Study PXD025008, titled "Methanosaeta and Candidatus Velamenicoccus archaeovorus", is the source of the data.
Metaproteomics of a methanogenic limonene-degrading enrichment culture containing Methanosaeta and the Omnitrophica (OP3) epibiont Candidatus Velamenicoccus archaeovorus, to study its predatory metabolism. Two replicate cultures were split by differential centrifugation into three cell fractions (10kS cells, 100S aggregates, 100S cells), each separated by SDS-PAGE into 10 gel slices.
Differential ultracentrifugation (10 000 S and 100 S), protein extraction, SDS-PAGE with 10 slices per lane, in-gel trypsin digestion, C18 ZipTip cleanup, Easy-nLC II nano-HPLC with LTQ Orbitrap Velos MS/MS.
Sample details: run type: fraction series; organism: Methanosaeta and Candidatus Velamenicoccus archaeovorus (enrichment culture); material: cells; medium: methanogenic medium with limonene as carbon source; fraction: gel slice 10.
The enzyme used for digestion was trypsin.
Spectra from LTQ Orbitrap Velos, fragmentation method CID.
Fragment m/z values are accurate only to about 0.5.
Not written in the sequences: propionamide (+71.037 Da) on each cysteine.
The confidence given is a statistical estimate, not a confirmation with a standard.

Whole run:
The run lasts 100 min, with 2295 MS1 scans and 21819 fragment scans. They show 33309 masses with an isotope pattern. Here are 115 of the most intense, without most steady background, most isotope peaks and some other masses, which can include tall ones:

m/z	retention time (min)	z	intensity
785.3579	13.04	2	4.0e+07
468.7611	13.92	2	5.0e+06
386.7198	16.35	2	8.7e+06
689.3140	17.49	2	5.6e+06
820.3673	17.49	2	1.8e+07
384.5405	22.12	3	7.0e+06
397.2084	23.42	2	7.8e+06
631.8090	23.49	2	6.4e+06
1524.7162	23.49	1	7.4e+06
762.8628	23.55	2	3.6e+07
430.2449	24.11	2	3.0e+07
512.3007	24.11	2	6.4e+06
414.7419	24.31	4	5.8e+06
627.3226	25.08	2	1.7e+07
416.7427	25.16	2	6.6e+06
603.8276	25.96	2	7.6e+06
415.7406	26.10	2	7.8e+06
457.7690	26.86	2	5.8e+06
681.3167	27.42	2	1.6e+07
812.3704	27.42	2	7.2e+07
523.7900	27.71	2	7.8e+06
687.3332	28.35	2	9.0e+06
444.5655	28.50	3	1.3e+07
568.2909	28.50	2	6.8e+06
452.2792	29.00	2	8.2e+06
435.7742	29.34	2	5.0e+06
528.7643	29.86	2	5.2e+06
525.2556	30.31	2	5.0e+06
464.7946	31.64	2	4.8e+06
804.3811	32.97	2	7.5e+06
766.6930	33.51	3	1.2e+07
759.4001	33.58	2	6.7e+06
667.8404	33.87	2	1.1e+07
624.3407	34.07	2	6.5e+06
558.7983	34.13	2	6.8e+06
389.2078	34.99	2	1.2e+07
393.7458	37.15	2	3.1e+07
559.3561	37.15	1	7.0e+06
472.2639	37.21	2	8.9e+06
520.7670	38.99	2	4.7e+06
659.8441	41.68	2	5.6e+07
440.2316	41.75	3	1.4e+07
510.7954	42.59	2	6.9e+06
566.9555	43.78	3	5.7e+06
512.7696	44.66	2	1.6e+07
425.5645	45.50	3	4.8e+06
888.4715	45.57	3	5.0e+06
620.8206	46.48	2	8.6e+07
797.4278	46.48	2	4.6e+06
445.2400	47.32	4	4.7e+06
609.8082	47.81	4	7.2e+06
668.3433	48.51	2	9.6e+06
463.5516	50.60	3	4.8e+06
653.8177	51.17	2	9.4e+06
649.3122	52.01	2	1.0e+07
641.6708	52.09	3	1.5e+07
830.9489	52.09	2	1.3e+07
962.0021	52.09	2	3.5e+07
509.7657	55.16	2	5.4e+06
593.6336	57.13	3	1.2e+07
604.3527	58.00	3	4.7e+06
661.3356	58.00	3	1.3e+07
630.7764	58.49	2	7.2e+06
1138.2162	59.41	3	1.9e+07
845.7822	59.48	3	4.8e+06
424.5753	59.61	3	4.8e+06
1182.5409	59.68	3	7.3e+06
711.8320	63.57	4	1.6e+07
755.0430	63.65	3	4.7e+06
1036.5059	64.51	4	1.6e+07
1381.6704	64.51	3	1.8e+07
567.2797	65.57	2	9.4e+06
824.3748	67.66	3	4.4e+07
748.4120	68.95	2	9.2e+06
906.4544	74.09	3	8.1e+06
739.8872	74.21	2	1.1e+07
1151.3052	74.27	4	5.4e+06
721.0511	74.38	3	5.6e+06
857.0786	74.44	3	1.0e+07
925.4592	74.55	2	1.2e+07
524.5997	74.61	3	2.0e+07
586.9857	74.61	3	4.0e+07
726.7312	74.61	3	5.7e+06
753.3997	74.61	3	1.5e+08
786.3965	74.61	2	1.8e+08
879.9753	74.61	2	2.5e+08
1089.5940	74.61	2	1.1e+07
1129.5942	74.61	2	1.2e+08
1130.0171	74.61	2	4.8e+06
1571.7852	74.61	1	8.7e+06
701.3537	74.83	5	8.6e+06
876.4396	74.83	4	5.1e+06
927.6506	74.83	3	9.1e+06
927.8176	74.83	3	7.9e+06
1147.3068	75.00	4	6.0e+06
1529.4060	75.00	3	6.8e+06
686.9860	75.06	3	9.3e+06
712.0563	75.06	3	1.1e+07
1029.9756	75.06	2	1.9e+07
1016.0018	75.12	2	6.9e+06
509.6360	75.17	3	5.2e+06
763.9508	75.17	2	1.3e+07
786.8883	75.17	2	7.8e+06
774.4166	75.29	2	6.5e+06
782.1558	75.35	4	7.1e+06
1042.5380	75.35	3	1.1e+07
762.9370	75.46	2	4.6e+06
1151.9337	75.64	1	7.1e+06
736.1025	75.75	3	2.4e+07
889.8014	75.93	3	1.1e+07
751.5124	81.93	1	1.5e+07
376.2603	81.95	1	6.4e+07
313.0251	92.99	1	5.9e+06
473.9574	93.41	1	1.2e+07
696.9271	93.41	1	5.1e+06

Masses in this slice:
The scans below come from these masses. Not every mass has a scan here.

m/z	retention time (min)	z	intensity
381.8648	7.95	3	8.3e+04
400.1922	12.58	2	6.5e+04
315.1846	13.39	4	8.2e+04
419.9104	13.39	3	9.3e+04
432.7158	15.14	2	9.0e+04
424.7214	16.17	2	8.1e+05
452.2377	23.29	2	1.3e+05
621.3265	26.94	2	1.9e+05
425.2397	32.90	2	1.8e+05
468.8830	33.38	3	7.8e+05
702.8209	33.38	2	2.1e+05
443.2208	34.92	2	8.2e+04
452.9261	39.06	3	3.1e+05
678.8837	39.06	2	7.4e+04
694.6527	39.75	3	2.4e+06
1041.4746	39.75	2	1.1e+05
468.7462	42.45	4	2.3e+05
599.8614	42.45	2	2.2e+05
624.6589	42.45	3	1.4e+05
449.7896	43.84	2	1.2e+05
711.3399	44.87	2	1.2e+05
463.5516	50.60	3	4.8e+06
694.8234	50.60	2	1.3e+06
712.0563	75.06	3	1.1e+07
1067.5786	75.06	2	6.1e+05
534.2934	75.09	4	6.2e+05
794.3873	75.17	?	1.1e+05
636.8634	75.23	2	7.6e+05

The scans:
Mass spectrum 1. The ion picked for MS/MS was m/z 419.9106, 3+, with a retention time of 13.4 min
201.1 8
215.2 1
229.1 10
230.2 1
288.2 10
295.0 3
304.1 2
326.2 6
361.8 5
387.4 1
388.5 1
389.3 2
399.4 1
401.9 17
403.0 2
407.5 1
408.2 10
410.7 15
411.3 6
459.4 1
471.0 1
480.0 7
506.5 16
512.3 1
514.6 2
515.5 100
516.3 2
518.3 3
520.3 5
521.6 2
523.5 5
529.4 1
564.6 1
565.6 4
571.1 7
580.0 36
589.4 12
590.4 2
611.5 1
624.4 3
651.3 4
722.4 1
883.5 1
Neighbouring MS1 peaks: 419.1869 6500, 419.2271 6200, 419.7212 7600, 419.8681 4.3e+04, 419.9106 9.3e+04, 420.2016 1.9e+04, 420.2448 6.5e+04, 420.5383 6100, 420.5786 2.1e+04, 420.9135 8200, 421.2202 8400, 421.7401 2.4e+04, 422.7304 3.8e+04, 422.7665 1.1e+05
Explained peaks: 295.0: y5^2; 480.0: y8^2; 515.5: y9^2; 580.0: y10^2; 229.1: b2; 506.5: y9-18^2; 201.1: a2
Ranking:
#1 VEAVRDEALKK [secure, 99%]

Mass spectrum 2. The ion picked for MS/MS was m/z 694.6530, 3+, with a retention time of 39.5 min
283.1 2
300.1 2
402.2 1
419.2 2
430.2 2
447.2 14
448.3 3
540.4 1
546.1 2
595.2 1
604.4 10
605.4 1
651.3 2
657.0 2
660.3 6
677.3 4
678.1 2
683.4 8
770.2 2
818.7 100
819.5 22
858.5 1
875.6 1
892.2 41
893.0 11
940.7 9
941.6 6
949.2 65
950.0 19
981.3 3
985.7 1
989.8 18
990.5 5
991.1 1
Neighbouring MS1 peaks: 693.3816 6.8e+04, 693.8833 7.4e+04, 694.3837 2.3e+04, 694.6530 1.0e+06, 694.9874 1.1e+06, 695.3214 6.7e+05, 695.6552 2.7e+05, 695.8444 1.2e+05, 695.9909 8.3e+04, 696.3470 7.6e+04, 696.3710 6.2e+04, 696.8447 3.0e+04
Explained peaks: 604.4: y10^2; 770.2: y13^2; 818.7: y14^2; 892.2: y15^2; 949.2: y16^2; 657.0: y17^3; 300.1: b3; 447.2: b4; 448.3: b4+i
Ranking:
#1 NANFPYPAPPKETDDYDK [probable, 90%]

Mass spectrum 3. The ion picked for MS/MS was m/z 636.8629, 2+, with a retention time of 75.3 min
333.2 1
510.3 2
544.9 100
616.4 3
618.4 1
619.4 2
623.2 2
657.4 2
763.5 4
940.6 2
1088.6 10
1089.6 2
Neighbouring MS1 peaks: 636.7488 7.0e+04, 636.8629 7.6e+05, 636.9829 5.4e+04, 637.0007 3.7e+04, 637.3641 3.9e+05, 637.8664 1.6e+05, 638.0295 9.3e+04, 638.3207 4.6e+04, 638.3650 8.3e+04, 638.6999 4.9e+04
Explained peaks: 333.2: y3; 616.4: y6; 763.5: y7; 1088.6: y10; 544.9: y10^2; 510.3: b5; 657.4: b6; 940.6: b9; 1089.6: y10+i
Ranking:
#1 ALPDIFGLLGEK [probable, 90%]

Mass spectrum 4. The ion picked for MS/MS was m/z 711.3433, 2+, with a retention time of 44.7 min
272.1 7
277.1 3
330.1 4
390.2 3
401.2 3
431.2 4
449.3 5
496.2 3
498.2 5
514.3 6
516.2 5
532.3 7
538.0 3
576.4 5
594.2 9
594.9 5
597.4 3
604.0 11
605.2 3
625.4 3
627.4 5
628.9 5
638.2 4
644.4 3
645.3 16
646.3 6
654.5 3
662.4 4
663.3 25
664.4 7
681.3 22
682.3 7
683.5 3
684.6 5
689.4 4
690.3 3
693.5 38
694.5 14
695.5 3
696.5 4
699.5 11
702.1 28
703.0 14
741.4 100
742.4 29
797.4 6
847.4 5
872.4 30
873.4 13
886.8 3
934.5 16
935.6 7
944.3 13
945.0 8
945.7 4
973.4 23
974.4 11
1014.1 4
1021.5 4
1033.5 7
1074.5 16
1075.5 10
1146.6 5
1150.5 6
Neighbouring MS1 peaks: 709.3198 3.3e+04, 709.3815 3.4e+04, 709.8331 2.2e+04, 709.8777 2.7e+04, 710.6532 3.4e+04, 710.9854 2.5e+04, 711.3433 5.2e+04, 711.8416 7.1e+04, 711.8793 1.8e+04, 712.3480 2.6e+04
Explained peaks: 272.1: y2; 401.2: y3; 516.2: y4; 644.4: y5; 741.4: y6; 872.4: y7; 973.4: y8; 1074.5: y9; 594.2: y10^2; 449.3: b4; 681.3: b6; 1021.5: b9; 1150.5: b10; 498.2: y4-18; 330.1: b3-18; 431.2: b4-18; 532.3: b5-18; 663.3: b6-18; 702.1: prec-18^2; 664.4: b6-18+i; 682.3: b6+i; 742.4: y6+i; 873.4: y7+i; 974.4: y8+i; 1075.5: y9+i
Ranking:
#1 FSLTTMPQDEPR [secure, 99%]

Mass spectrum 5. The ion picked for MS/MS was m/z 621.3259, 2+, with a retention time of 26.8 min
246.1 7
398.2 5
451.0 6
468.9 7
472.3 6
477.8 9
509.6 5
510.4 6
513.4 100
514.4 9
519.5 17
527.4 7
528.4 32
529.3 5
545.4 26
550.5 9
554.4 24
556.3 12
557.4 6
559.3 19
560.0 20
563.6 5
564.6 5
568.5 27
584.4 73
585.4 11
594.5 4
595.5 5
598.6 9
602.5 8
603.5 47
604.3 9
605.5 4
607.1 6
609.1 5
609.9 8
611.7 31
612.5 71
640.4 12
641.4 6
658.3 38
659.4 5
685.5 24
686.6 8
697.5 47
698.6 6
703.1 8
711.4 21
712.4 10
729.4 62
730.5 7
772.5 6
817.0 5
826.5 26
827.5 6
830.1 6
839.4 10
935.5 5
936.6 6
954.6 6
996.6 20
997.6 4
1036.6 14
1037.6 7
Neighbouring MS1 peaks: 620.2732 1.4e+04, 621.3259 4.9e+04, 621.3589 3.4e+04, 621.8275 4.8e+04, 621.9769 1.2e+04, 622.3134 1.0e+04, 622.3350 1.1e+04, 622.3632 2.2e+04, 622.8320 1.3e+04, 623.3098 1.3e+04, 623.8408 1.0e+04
Explained peaks: 246.1: y2; 513.4: y5; 584.4: y6; 697.5: y7; 954.6: y9; 477.8: y9^2; 528.4: y10^2; 545.4: b5; 658.3: b6; 729.4: b7; 996.6: b10; 936.6: y9-18; 519.5: y10-18^2; 640.4: b6-18; 711.4: b7-18; 826.5: y8 or b8; 612.5: prec-18^2; 514.4: y5+i; 585.4: y6+i; 659.4: b6+i; 698.6: y7+i; 730.5: b7+i; 997.6: b10+i
Ranking:
#1 GETQELAPAVAR [secure, 99%]

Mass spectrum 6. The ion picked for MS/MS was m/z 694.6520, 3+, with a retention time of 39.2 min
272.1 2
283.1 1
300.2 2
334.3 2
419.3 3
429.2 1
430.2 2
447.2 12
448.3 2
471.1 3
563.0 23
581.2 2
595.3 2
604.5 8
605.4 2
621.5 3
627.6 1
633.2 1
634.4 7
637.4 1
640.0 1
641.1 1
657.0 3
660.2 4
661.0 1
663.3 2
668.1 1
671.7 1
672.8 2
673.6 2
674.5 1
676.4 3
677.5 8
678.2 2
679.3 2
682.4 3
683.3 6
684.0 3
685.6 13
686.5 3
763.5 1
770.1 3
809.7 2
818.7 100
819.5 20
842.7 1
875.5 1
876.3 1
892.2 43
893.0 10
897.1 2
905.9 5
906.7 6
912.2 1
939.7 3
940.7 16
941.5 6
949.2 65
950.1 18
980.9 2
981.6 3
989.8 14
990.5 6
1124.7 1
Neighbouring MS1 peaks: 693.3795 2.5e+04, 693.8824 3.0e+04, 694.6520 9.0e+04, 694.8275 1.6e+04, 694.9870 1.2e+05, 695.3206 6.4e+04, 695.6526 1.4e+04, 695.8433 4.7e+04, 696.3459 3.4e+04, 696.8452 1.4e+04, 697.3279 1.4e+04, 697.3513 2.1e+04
Same precursor as scan 2 and at about the same time. The peaks in common include scan 2's b4, y10^2, y13^2, y14^2, y15^2 and y16^2.
Explained peaks: 604.5: y10^2; 770.1: y13^2; 818.7: y14^2; 892.2: y15^2; 949.2: y16^2; 447.2: b4; 272.1: a3; 419.3: a4; 448.3: b4+i
Ranking:
#1 NANFPYPAPPKETDDYDK [probable, 90%]

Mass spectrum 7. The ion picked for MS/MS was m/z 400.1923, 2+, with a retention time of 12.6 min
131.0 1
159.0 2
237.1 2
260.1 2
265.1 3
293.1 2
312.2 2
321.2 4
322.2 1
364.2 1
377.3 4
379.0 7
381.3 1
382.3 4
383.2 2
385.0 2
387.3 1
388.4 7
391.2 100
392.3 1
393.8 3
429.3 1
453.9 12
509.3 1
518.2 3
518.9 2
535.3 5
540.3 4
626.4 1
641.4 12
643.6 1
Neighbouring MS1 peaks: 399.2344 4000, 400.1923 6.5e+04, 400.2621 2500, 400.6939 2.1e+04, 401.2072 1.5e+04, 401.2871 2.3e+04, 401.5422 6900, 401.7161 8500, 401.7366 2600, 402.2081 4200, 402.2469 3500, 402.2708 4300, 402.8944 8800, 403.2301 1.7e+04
Explained peaks: 377.3: y3; 540.3: y4; 641.4: y5; 321.2: y5^2; 159.0: b2; 312.2: y5-18^2; 391.2: prec-18^2
Ranking:
#1 SATYMAR [uncertain, 40%]
#2 another sequence or form [uncertain, 60%]

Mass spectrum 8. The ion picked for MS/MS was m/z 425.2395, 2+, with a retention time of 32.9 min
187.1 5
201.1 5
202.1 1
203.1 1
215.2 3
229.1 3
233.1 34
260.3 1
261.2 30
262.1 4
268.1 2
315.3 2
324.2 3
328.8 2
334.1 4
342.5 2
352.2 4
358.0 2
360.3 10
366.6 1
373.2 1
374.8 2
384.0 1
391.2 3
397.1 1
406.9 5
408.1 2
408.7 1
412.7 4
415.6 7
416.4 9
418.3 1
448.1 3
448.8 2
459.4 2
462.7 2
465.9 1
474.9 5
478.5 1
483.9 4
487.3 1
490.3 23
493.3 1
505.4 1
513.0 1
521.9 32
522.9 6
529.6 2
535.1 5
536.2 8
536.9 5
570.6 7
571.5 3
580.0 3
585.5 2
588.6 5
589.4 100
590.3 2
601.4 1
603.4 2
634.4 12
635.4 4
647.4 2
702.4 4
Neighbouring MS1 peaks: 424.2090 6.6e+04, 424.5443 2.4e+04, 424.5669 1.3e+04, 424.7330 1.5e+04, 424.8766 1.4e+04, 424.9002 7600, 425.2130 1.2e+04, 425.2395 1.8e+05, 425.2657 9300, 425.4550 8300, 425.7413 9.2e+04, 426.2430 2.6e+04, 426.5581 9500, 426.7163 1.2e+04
Explained peaks: 262.1: y2; 391.2: y3; 490.3: y4; 589.4: y5; 702.4: y6; 261.2: b2; 360.3: b3; 233.1: a2; 416.4: prec-18^2; 590.3: y5+i
Ranking:
#1 FLVVEDK [secure, 99%]

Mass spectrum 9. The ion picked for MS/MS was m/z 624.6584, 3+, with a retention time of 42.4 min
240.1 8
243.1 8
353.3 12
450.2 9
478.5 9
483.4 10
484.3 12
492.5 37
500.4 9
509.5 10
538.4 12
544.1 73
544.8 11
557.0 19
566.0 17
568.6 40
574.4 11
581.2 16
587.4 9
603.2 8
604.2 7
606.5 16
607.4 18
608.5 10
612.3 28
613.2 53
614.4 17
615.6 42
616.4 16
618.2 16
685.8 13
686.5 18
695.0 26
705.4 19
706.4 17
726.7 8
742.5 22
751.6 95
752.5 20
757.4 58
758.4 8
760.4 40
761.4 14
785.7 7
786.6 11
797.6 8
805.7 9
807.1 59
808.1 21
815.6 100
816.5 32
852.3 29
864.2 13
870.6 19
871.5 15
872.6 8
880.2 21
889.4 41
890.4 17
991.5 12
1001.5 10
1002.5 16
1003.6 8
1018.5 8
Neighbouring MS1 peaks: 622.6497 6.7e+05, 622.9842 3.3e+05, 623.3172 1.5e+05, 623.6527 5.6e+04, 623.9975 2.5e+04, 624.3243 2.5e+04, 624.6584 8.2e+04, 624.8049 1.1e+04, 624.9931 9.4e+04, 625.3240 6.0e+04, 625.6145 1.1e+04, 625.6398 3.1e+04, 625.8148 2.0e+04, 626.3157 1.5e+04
Explained peaks: 450.2: y4; 613.2: y5; 760.4: y6; 889.4: y7; 1002.5: y8; 566.0: y9^2; 695.0: y11^2; 751.6: y12^2; 815.6: y13^2; 544.1: y13^3; 880.2: y14^2; 587.4: y14^3; 484.3: b4; 742.5: b6; 870.6: b7; 492.5: b8^2; 353.3: b3-18; 483.4: b8-18^2; 557.0: b9^2 or y9-18^2; 614.4: y5+i; 761.4: y6+i; 890.4: y7+i; 1003.6: y8+i
Ranking:
#1 LEKIEEKIEFYSSEK [secure, 99%]

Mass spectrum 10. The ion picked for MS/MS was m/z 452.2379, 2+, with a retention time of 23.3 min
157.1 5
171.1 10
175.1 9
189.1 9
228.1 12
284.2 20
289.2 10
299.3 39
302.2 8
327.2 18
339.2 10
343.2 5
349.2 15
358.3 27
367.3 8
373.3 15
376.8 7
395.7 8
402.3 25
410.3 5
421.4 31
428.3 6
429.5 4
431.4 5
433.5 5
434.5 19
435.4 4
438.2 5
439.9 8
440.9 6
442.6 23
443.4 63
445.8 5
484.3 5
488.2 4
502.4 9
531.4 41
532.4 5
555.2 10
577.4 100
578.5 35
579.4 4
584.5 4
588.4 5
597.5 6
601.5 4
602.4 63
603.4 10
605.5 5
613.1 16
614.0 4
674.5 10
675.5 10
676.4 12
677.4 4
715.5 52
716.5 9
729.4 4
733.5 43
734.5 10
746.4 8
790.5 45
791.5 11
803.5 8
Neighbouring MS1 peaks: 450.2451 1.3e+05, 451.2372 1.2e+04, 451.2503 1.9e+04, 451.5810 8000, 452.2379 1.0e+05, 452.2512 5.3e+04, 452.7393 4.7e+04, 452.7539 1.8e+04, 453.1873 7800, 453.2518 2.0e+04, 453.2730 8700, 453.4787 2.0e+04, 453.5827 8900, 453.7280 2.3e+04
Explained peaks: 175.1: y1; 349.2: y2; 577.4: y4; 289.2: y4^2; 676.4: y5; 733.5: y6; 367.3: y6^2; 790.5: y7; 395.7: y7^2; 171.1: b2; 228.1: b3; 327.2: b4; 729.4: b7; 157.1: y1-18; 438.2: b5-18; 428.3: a5; 443.4: prec-18^2; 578.5: y4+i; 677.4: y5+i; 734.5: y6+i; 791.5: y7+i
Ranking:
#1 IGGVEVCR [secure, 98%]

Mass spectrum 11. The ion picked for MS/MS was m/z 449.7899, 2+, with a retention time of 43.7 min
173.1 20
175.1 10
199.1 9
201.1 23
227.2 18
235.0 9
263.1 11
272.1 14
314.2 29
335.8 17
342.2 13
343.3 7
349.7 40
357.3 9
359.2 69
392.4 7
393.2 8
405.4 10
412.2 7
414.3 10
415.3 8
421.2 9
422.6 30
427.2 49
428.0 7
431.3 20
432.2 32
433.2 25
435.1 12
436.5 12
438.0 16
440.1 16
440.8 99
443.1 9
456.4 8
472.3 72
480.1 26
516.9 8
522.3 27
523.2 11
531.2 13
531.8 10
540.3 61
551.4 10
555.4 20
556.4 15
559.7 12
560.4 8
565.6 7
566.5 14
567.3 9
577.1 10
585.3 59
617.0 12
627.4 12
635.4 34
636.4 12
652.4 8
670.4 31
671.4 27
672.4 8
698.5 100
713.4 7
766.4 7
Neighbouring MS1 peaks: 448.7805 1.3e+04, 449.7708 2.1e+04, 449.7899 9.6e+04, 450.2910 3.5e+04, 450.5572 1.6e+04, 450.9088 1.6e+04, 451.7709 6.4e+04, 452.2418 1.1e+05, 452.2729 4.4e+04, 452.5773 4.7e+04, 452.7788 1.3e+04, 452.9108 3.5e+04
Explained peaks: 175.1: y1; 272.1: y2; 359.2: y3; 472.3: y4; 585.3: y5; 698.5: y6; 349.7: y6^2; 201.1: b2; 314.2: b3; 427.2: b4; 540.3: b5; 627.4: b6; 522.3: b5-18; 173.1: a2; 440.8: prec-18^2; 523.2: b5-18+i
Ranking:
#1 SIILLSPR [secure, 99%]

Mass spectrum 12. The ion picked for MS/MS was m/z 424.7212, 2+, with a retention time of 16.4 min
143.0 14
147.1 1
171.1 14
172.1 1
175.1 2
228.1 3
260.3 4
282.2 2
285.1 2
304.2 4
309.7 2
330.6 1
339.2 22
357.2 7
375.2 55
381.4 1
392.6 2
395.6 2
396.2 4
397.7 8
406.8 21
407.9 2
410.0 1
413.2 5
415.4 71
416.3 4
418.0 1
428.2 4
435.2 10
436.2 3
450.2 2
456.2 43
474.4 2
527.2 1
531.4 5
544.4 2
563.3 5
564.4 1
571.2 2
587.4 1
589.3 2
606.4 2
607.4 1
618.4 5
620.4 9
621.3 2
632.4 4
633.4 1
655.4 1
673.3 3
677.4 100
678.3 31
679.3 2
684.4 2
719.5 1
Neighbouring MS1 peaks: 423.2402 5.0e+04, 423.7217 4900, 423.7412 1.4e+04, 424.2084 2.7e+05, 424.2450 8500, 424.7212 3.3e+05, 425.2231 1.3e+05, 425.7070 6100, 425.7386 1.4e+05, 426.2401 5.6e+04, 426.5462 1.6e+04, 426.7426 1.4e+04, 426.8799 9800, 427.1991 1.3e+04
Explained peaks: 260.3: y2; 531.4: y5; 618.4: y6; 309.7: y6^2; 589.3: b6; 456.2: b5-18; 571.2: b6-18; 684.4: b7-18; 375.2: y3 or b4; 415.4: prec-18^2
Ranking:
#1 ETSGVDLK [secure, 99%]

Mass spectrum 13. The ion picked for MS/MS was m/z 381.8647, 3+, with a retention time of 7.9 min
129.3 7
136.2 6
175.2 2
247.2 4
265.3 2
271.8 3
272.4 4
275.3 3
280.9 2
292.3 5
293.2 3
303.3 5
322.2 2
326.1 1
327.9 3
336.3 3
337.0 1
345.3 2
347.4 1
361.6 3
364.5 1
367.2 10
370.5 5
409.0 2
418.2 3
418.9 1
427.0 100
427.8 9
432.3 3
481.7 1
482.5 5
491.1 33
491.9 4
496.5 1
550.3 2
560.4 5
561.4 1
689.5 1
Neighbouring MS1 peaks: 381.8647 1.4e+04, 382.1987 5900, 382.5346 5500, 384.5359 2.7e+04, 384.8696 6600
Explained peaks: 303.3: y2; 432.3: y3; 560.4: y4; 689.5: y5; 345.3: y5^2; 427.0: y6^2; 491.1: y7^2; 292.3: b2; 275.3: b2-17; 561.4: y4+i
Ranking:
#1 YKYEQEKR [secure, 99%]

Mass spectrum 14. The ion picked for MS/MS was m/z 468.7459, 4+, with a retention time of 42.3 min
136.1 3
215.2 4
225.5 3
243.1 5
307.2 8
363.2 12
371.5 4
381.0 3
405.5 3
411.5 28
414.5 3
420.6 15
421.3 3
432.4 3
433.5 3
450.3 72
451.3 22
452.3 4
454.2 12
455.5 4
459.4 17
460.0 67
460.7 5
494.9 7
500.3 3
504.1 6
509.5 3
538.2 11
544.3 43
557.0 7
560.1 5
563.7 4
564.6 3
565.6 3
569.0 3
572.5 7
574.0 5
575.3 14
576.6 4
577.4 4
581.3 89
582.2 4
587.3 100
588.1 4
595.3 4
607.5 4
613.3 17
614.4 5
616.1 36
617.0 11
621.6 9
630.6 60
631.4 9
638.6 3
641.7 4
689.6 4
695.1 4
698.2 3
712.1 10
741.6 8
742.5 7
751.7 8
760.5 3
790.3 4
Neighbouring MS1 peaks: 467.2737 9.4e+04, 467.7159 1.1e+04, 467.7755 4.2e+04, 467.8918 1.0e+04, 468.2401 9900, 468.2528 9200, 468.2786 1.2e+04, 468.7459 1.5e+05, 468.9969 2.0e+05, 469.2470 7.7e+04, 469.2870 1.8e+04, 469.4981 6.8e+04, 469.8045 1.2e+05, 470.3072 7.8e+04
The same neutral mass as scan 9, at another charge and at about the same time. Recurring here: scan 9's y4, y6, y13^3 and y14^3.
Explained peaks: 363.2: y3; 450.3: y4; 760.5: y6; 544.3: y13^3; 587.3: y14^3; 243.1: b2; 712.1: b11^2; 215.2: a2; 420.6: y10^3 or b10^3; 613.3: y5 or b5; 621.6: b10-18^2 or y10-18^2; 630.6: b10^2 or y10^2; 136.1: imm. Y; 451.3: y4+i
Ranking:
#1 LEKIEEKIEFYSSEK [secure, 99%]

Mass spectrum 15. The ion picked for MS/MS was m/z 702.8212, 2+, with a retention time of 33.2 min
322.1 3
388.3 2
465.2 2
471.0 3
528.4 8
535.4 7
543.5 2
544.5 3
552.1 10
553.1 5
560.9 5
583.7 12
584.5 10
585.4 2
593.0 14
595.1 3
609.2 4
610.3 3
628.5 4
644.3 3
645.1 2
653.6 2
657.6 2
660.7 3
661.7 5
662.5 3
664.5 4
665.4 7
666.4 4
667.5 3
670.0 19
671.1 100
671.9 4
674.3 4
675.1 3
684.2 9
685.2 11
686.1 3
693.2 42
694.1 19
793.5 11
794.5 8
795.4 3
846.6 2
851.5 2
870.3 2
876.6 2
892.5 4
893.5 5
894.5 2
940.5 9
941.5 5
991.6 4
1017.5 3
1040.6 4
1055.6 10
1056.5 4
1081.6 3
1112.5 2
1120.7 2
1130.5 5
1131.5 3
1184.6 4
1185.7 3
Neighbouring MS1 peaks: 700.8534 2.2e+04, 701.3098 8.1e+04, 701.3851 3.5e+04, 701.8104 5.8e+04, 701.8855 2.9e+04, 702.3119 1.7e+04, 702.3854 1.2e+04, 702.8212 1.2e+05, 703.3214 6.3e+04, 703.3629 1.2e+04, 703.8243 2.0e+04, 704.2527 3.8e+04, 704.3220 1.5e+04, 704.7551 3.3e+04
Explained peaks: 388.3: y3; 535.4: y4; 664.5: y5; 793.5: y6; 940.5: y7; 1055.6: y8; 528.4: y8^2; 1184.6: y9; 593.0: y9^2; 674.3: y10^2; 465.2: b4; 870.3: b7; 1130.5: b9; 1112.5: b9-18; 322.1: a3; 941.5: y7+i; 1056.5: y8+i; 1131.5: b9+i; 1185.7: y9+i
Ranking:
#1 GYEDM[Oxidation]EEFLKK [secure, 99%]

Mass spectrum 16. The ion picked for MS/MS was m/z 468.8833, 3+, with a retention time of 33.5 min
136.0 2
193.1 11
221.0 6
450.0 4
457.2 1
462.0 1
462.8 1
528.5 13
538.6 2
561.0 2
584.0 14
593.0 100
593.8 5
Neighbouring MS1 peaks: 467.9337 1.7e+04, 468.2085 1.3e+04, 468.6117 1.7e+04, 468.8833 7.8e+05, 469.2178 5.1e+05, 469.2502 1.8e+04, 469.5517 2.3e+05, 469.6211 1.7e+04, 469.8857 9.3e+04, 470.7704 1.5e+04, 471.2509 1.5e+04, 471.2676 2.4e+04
Explained peaks: 528.5: y8^2; 593.0: y9^2; 450.0: y10^3; 221.0: b2; 584.0: y9-18^2; 193.1: a2; 136.0: imm. Y
Ranking:
#1 GYEDM[Oxidation]EEFLKK [uncertain, 60%]
#2 another sequence or form [uncertain, 40%]

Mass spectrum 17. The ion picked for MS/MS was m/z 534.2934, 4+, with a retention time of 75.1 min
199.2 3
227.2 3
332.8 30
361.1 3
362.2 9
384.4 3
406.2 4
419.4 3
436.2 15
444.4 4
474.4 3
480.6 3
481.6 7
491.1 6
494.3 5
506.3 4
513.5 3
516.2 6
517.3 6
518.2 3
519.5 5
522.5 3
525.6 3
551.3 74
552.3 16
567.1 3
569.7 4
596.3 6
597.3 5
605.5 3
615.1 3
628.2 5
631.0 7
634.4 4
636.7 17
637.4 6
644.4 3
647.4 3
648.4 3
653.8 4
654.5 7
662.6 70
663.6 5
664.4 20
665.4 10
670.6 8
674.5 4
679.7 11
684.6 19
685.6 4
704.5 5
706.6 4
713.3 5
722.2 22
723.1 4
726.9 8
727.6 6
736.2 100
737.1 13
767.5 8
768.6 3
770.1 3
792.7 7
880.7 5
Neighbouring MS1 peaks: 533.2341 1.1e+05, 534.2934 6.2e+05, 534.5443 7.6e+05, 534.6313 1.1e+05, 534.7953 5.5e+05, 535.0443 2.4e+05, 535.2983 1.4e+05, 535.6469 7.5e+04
Explained peaks: 436.2: y3; 551.3: y4; 664.4: y5; 332.8: y5^2; 684.6: y11^2; 636.7: y17^3; 227.2: b2; 654.5: b7; 767.5: b8; 880.7: b9; 662.6: b13^2; 736.2: b14^2; 647.4: y5-17; 726.9: b14-18^2; 199.2: a2; 552.3: y4+i; 665.4: y5+i; 768.6: b8+i
Ranking:
#1 LLEGIAGILKEEGFIDNFR [secure, 99%]

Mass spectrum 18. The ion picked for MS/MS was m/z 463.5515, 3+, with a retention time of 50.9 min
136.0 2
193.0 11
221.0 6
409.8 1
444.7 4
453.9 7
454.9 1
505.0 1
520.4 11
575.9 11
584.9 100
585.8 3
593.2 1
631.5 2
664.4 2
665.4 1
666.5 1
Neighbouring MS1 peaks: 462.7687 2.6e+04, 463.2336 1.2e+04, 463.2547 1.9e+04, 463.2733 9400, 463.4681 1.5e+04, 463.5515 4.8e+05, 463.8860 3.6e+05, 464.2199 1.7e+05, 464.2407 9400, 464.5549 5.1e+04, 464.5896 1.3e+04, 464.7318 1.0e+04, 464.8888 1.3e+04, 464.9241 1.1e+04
Compared with scan 15, this peptide measures about 16.00 Da lighter. Recurring here: that scan's y5. Moved by the same mass, divided by the ion's charge: scan 15's y8^2 to 520.4, y9^2 to 584.9.
Explained peaks: 664.4: y5; 520.4: y8^2; 584.9: y9^2; 444.7: y10^3; 221.0: b2; 453.9: y7-18^2; 575.9: y9-18^2; 193.0: a2; 136.0: imm. Y; 665.4: y5+i
Ranking:
#1 GYEDMEEFLKK [probable, 90%]

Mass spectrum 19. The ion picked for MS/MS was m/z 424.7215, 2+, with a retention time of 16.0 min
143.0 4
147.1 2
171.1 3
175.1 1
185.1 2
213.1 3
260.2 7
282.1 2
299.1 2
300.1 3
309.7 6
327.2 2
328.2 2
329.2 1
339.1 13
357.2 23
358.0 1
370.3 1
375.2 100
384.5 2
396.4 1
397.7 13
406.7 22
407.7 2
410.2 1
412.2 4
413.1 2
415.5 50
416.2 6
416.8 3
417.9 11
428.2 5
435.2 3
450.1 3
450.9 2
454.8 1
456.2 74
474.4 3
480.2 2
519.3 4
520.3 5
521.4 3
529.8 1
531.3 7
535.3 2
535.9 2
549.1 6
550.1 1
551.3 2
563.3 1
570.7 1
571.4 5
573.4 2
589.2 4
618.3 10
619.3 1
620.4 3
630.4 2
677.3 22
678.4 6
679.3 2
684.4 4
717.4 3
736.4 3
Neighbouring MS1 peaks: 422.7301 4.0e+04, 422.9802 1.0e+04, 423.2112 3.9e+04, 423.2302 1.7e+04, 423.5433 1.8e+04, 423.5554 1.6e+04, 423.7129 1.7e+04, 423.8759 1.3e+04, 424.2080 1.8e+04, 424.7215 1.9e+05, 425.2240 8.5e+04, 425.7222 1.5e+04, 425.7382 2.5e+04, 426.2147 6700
Same precursor as scan 12 and at about the same time. Recurring here: that scan's b6, y2, y5, y6 and y6^2.
Explained peaks: 260.2: y2; 375.2: y3; 531.3: y5; 618.3: y6; 309.7: y6^2; 589.2: b6; 213.1: b2-18; 300.1: b3-18; 456.2: b5-18; 684.4: b7-18; 357.2: b4-18 or y3-18; 415.5: prec-18^2; 619.3: y6+i
Ranking:
#1 ETSGVDLK [secure, 99%]

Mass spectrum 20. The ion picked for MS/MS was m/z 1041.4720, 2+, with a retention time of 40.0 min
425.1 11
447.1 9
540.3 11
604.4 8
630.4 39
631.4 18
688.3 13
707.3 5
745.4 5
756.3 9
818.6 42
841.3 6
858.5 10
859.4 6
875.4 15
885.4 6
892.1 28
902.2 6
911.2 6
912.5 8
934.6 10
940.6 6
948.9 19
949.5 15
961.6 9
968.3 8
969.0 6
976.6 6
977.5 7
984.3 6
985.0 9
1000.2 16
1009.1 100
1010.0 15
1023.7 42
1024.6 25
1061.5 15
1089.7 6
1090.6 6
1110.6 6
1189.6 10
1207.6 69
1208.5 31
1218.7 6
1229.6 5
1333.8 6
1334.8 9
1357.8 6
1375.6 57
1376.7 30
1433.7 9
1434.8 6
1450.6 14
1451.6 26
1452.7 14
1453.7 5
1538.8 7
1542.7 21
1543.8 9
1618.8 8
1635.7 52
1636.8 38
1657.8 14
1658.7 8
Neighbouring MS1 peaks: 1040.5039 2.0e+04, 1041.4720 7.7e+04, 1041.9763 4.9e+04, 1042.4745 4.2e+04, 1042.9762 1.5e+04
Same neutral mass as scan 6, at another charge. Shared peaks include scan 6's b4, y10^2, y14^2, y15^2 and y16^2.
Explained peaks: 425.1: y3; 540.3: y4; 756.3: y6; 885.4: y7; 1207.6: y10; 604.4: y10^2; 1375.6: y12; 688.3: y12^2; 1538.8: y13; 1635.7: y14; 818.6: y14^2; 892.1: y15^2; 948.9: y16^2; 447.1: b4; 707.3: b6; 875.4: b8; 1542.7: b14; 1657.8: b15; 1618.8: y14-17; 858.5: b8-17; 859.4: b8-17+i; 1208.5: y10+i; 1376.7: y12+i; 1543.8: b14+i; 1636.8: y14+i; 1658.7: b15+i
Ranking:
#1 NANFPYPAPPKETDDYDK [secure, 99%]

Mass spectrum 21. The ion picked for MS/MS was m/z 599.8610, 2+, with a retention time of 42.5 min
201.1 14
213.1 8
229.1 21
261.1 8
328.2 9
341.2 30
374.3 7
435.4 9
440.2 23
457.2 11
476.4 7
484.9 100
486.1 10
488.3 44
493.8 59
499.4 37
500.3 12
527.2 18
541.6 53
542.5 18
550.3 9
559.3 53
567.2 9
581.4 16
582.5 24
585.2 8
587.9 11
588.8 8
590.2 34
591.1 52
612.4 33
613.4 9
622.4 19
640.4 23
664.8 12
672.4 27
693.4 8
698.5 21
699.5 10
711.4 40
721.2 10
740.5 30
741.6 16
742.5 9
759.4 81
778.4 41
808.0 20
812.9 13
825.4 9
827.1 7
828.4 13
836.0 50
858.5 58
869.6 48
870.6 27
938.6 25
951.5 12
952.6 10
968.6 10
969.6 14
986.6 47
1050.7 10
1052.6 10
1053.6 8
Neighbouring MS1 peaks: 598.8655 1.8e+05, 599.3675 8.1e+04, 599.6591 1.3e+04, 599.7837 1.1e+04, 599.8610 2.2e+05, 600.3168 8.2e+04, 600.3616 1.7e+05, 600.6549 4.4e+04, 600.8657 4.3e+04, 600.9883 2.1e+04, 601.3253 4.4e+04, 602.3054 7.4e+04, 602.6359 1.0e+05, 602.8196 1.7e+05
Explained peaks: 261.1: y2; 374.3: y3; 488.3: y4; 559.3: y5; 672.4: y6; 759.4: y7; 858.5: y8; 986.6: y9; 493.8: y9^2; 550.3: y10^2; 213.1: b2; 341.2: b3; 440.2: b4; 640.4: b6; 711.4: b7; 825.4: b8; 938.6: b9; 1052.6: b10; 622.4: b6-18; 693.4: b7-18; 591.1: prec-18^2; 1053.6: b10+i
Ranking:
#1 VIQVSLANINK [secure, 99%]

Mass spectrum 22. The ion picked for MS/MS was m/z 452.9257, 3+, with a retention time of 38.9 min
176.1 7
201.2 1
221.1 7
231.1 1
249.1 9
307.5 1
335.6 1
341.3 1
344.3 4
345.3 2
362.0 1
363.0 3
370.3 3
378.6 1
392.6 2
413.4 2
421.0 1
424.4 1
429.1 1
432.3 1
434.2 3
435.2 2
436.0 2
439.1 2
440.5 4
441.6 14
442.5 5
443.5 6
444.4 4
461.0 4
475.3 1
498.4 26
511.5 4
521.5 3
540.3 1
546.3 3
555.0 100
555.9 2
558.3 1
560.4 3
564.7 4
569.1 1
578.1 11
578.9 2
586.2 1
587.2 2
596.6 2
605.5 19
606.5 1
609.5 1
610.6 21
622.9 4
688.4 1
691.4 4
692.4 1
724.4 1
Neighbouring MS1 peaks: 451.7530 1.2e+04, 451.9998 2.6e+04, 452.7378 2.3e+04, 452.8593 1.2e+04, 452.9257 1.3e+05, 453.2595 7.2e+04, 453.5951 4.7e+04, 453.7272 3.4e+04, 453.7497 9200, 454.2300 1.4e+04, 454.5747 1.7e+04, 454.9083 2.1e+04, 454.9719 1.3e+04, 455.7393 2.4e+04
Explained peaks: 560.4: y5; 441.6: y8^2; 498.4: y9^2; 555.0: y10^2; 605.5: y11^2; 249.1: b2; 221.1: a2
Ranking:
#1 FTIIGHQVNSIK [secure, 99%]

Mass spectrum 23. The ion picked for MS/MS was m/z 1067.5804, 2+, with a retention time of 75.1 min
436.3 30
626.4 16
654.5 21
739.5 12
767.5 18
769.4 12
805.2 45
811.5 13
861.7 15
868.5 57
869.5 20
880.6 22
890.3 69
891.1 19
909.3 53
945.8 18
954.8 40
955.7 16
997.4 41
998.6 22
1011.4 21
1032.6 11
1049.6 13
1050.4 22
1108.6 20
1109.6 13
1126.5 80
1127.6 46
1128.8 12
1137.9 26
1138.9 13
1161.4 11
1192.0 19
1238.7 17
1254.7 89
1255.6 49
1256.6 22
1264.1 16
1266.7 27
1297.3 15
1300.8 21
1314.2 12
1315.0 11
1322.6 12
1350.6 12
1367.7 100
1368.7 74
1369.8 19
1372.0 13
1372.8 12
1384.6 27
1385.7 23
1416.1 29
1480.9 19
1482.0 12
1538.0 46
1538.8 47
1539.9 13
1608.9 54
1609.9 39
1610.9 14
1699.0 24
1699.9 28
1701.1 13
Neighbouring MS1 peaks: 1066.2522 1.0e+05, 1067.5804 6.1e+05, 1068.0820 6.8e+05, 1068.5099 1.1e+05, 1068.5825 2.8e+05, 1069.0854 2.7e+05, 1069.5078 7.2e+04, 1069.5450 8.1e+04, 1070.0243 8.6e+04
The same neutral mass as scan 17, at another charge and at about the same time. Recurring here: scan 17's b7, b8, b9 and y3.
Explained peaks: 436.3: y3; 811.5: y6; 868.5: y7; 997.4: y8; 1126.5: y9; 1254.7: y10; 1367.7: y11; 1480.9: y12; 1538.0: y13; 769.4: y13^2; 1608.9: y14; 805.2: y14^2; 861.7: y15^2; 890.3: y16^2; 954.8: y17^2; 654.5: b7; 767.5: b8; 880.6: b9; 1266.7: b12; 1699.0: b16; 1108.6: y9-18; 626.4: a7; 739.5: a8; 1238.7: a12; 869.5: y7+i; 998.6: y8+i; 1109.6: y9-18+i; 1127.6: y9+i; 1255.6: y10+i; 1368.7: y11+i; 1482.0: y12+i; 1538.8: y13+i; 1609.9: y14+i; 1699.9: b16+i
Ranking:
#1 LLEGIAGILKEEGFIDNFR [secure, 99%]

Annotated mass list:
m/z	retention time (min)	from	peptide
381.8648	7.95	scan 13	YKYEQEKR
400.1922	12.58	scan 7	SATYMAR (only a guess)
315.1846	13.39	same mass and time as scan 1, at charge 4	VEAVRDEALKK
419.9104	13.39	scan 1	VEAVRDEALKK
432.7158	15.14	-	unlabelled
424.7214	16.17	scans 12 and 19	ETSGVDLK
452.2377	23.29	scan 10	IGGVEVCR
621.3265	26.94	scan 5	GETQELAPAVAR
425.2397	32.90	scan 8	FLVVEDK
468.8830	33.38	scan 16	GYEDM[Oxidation]EEFLKK (uncertain)
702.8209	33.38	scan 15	GYEDM[Oxidation]EEFLKK
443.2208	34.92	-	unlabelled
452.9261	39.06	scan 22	FTIIGHQVNSIK
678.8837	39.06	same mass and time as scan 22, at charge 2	FTIIGHQVNSIK
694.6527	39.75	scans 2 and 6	NANFPYPAPPKETDDYDK
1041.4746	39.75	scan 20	NANFPYPAPPKETDDYDK
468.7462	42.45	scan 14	LEKIEEKIEFYSSEK
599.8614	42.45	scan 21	VIQVSLANINK
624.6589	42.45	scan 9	LEKIEEKIEFYSSEK
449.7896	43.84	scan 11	SIILLSPR
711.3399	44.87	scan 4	FSLTTMPQDEPR
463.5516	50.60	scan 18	GYEDMEEFLKK
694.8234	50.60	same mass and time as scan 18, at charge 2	GYEDMEEFLKK
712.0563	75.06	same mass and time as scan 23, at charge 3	LLEGIAGILKEEGFIDNFR
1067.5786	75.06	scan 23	LLEGIAGILKEEGFIDNFR
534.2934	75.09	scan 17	LLEGIAGILKEEGFIDNFR
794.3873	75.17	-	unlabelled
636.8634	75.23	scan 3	ALPDIFGLLGEK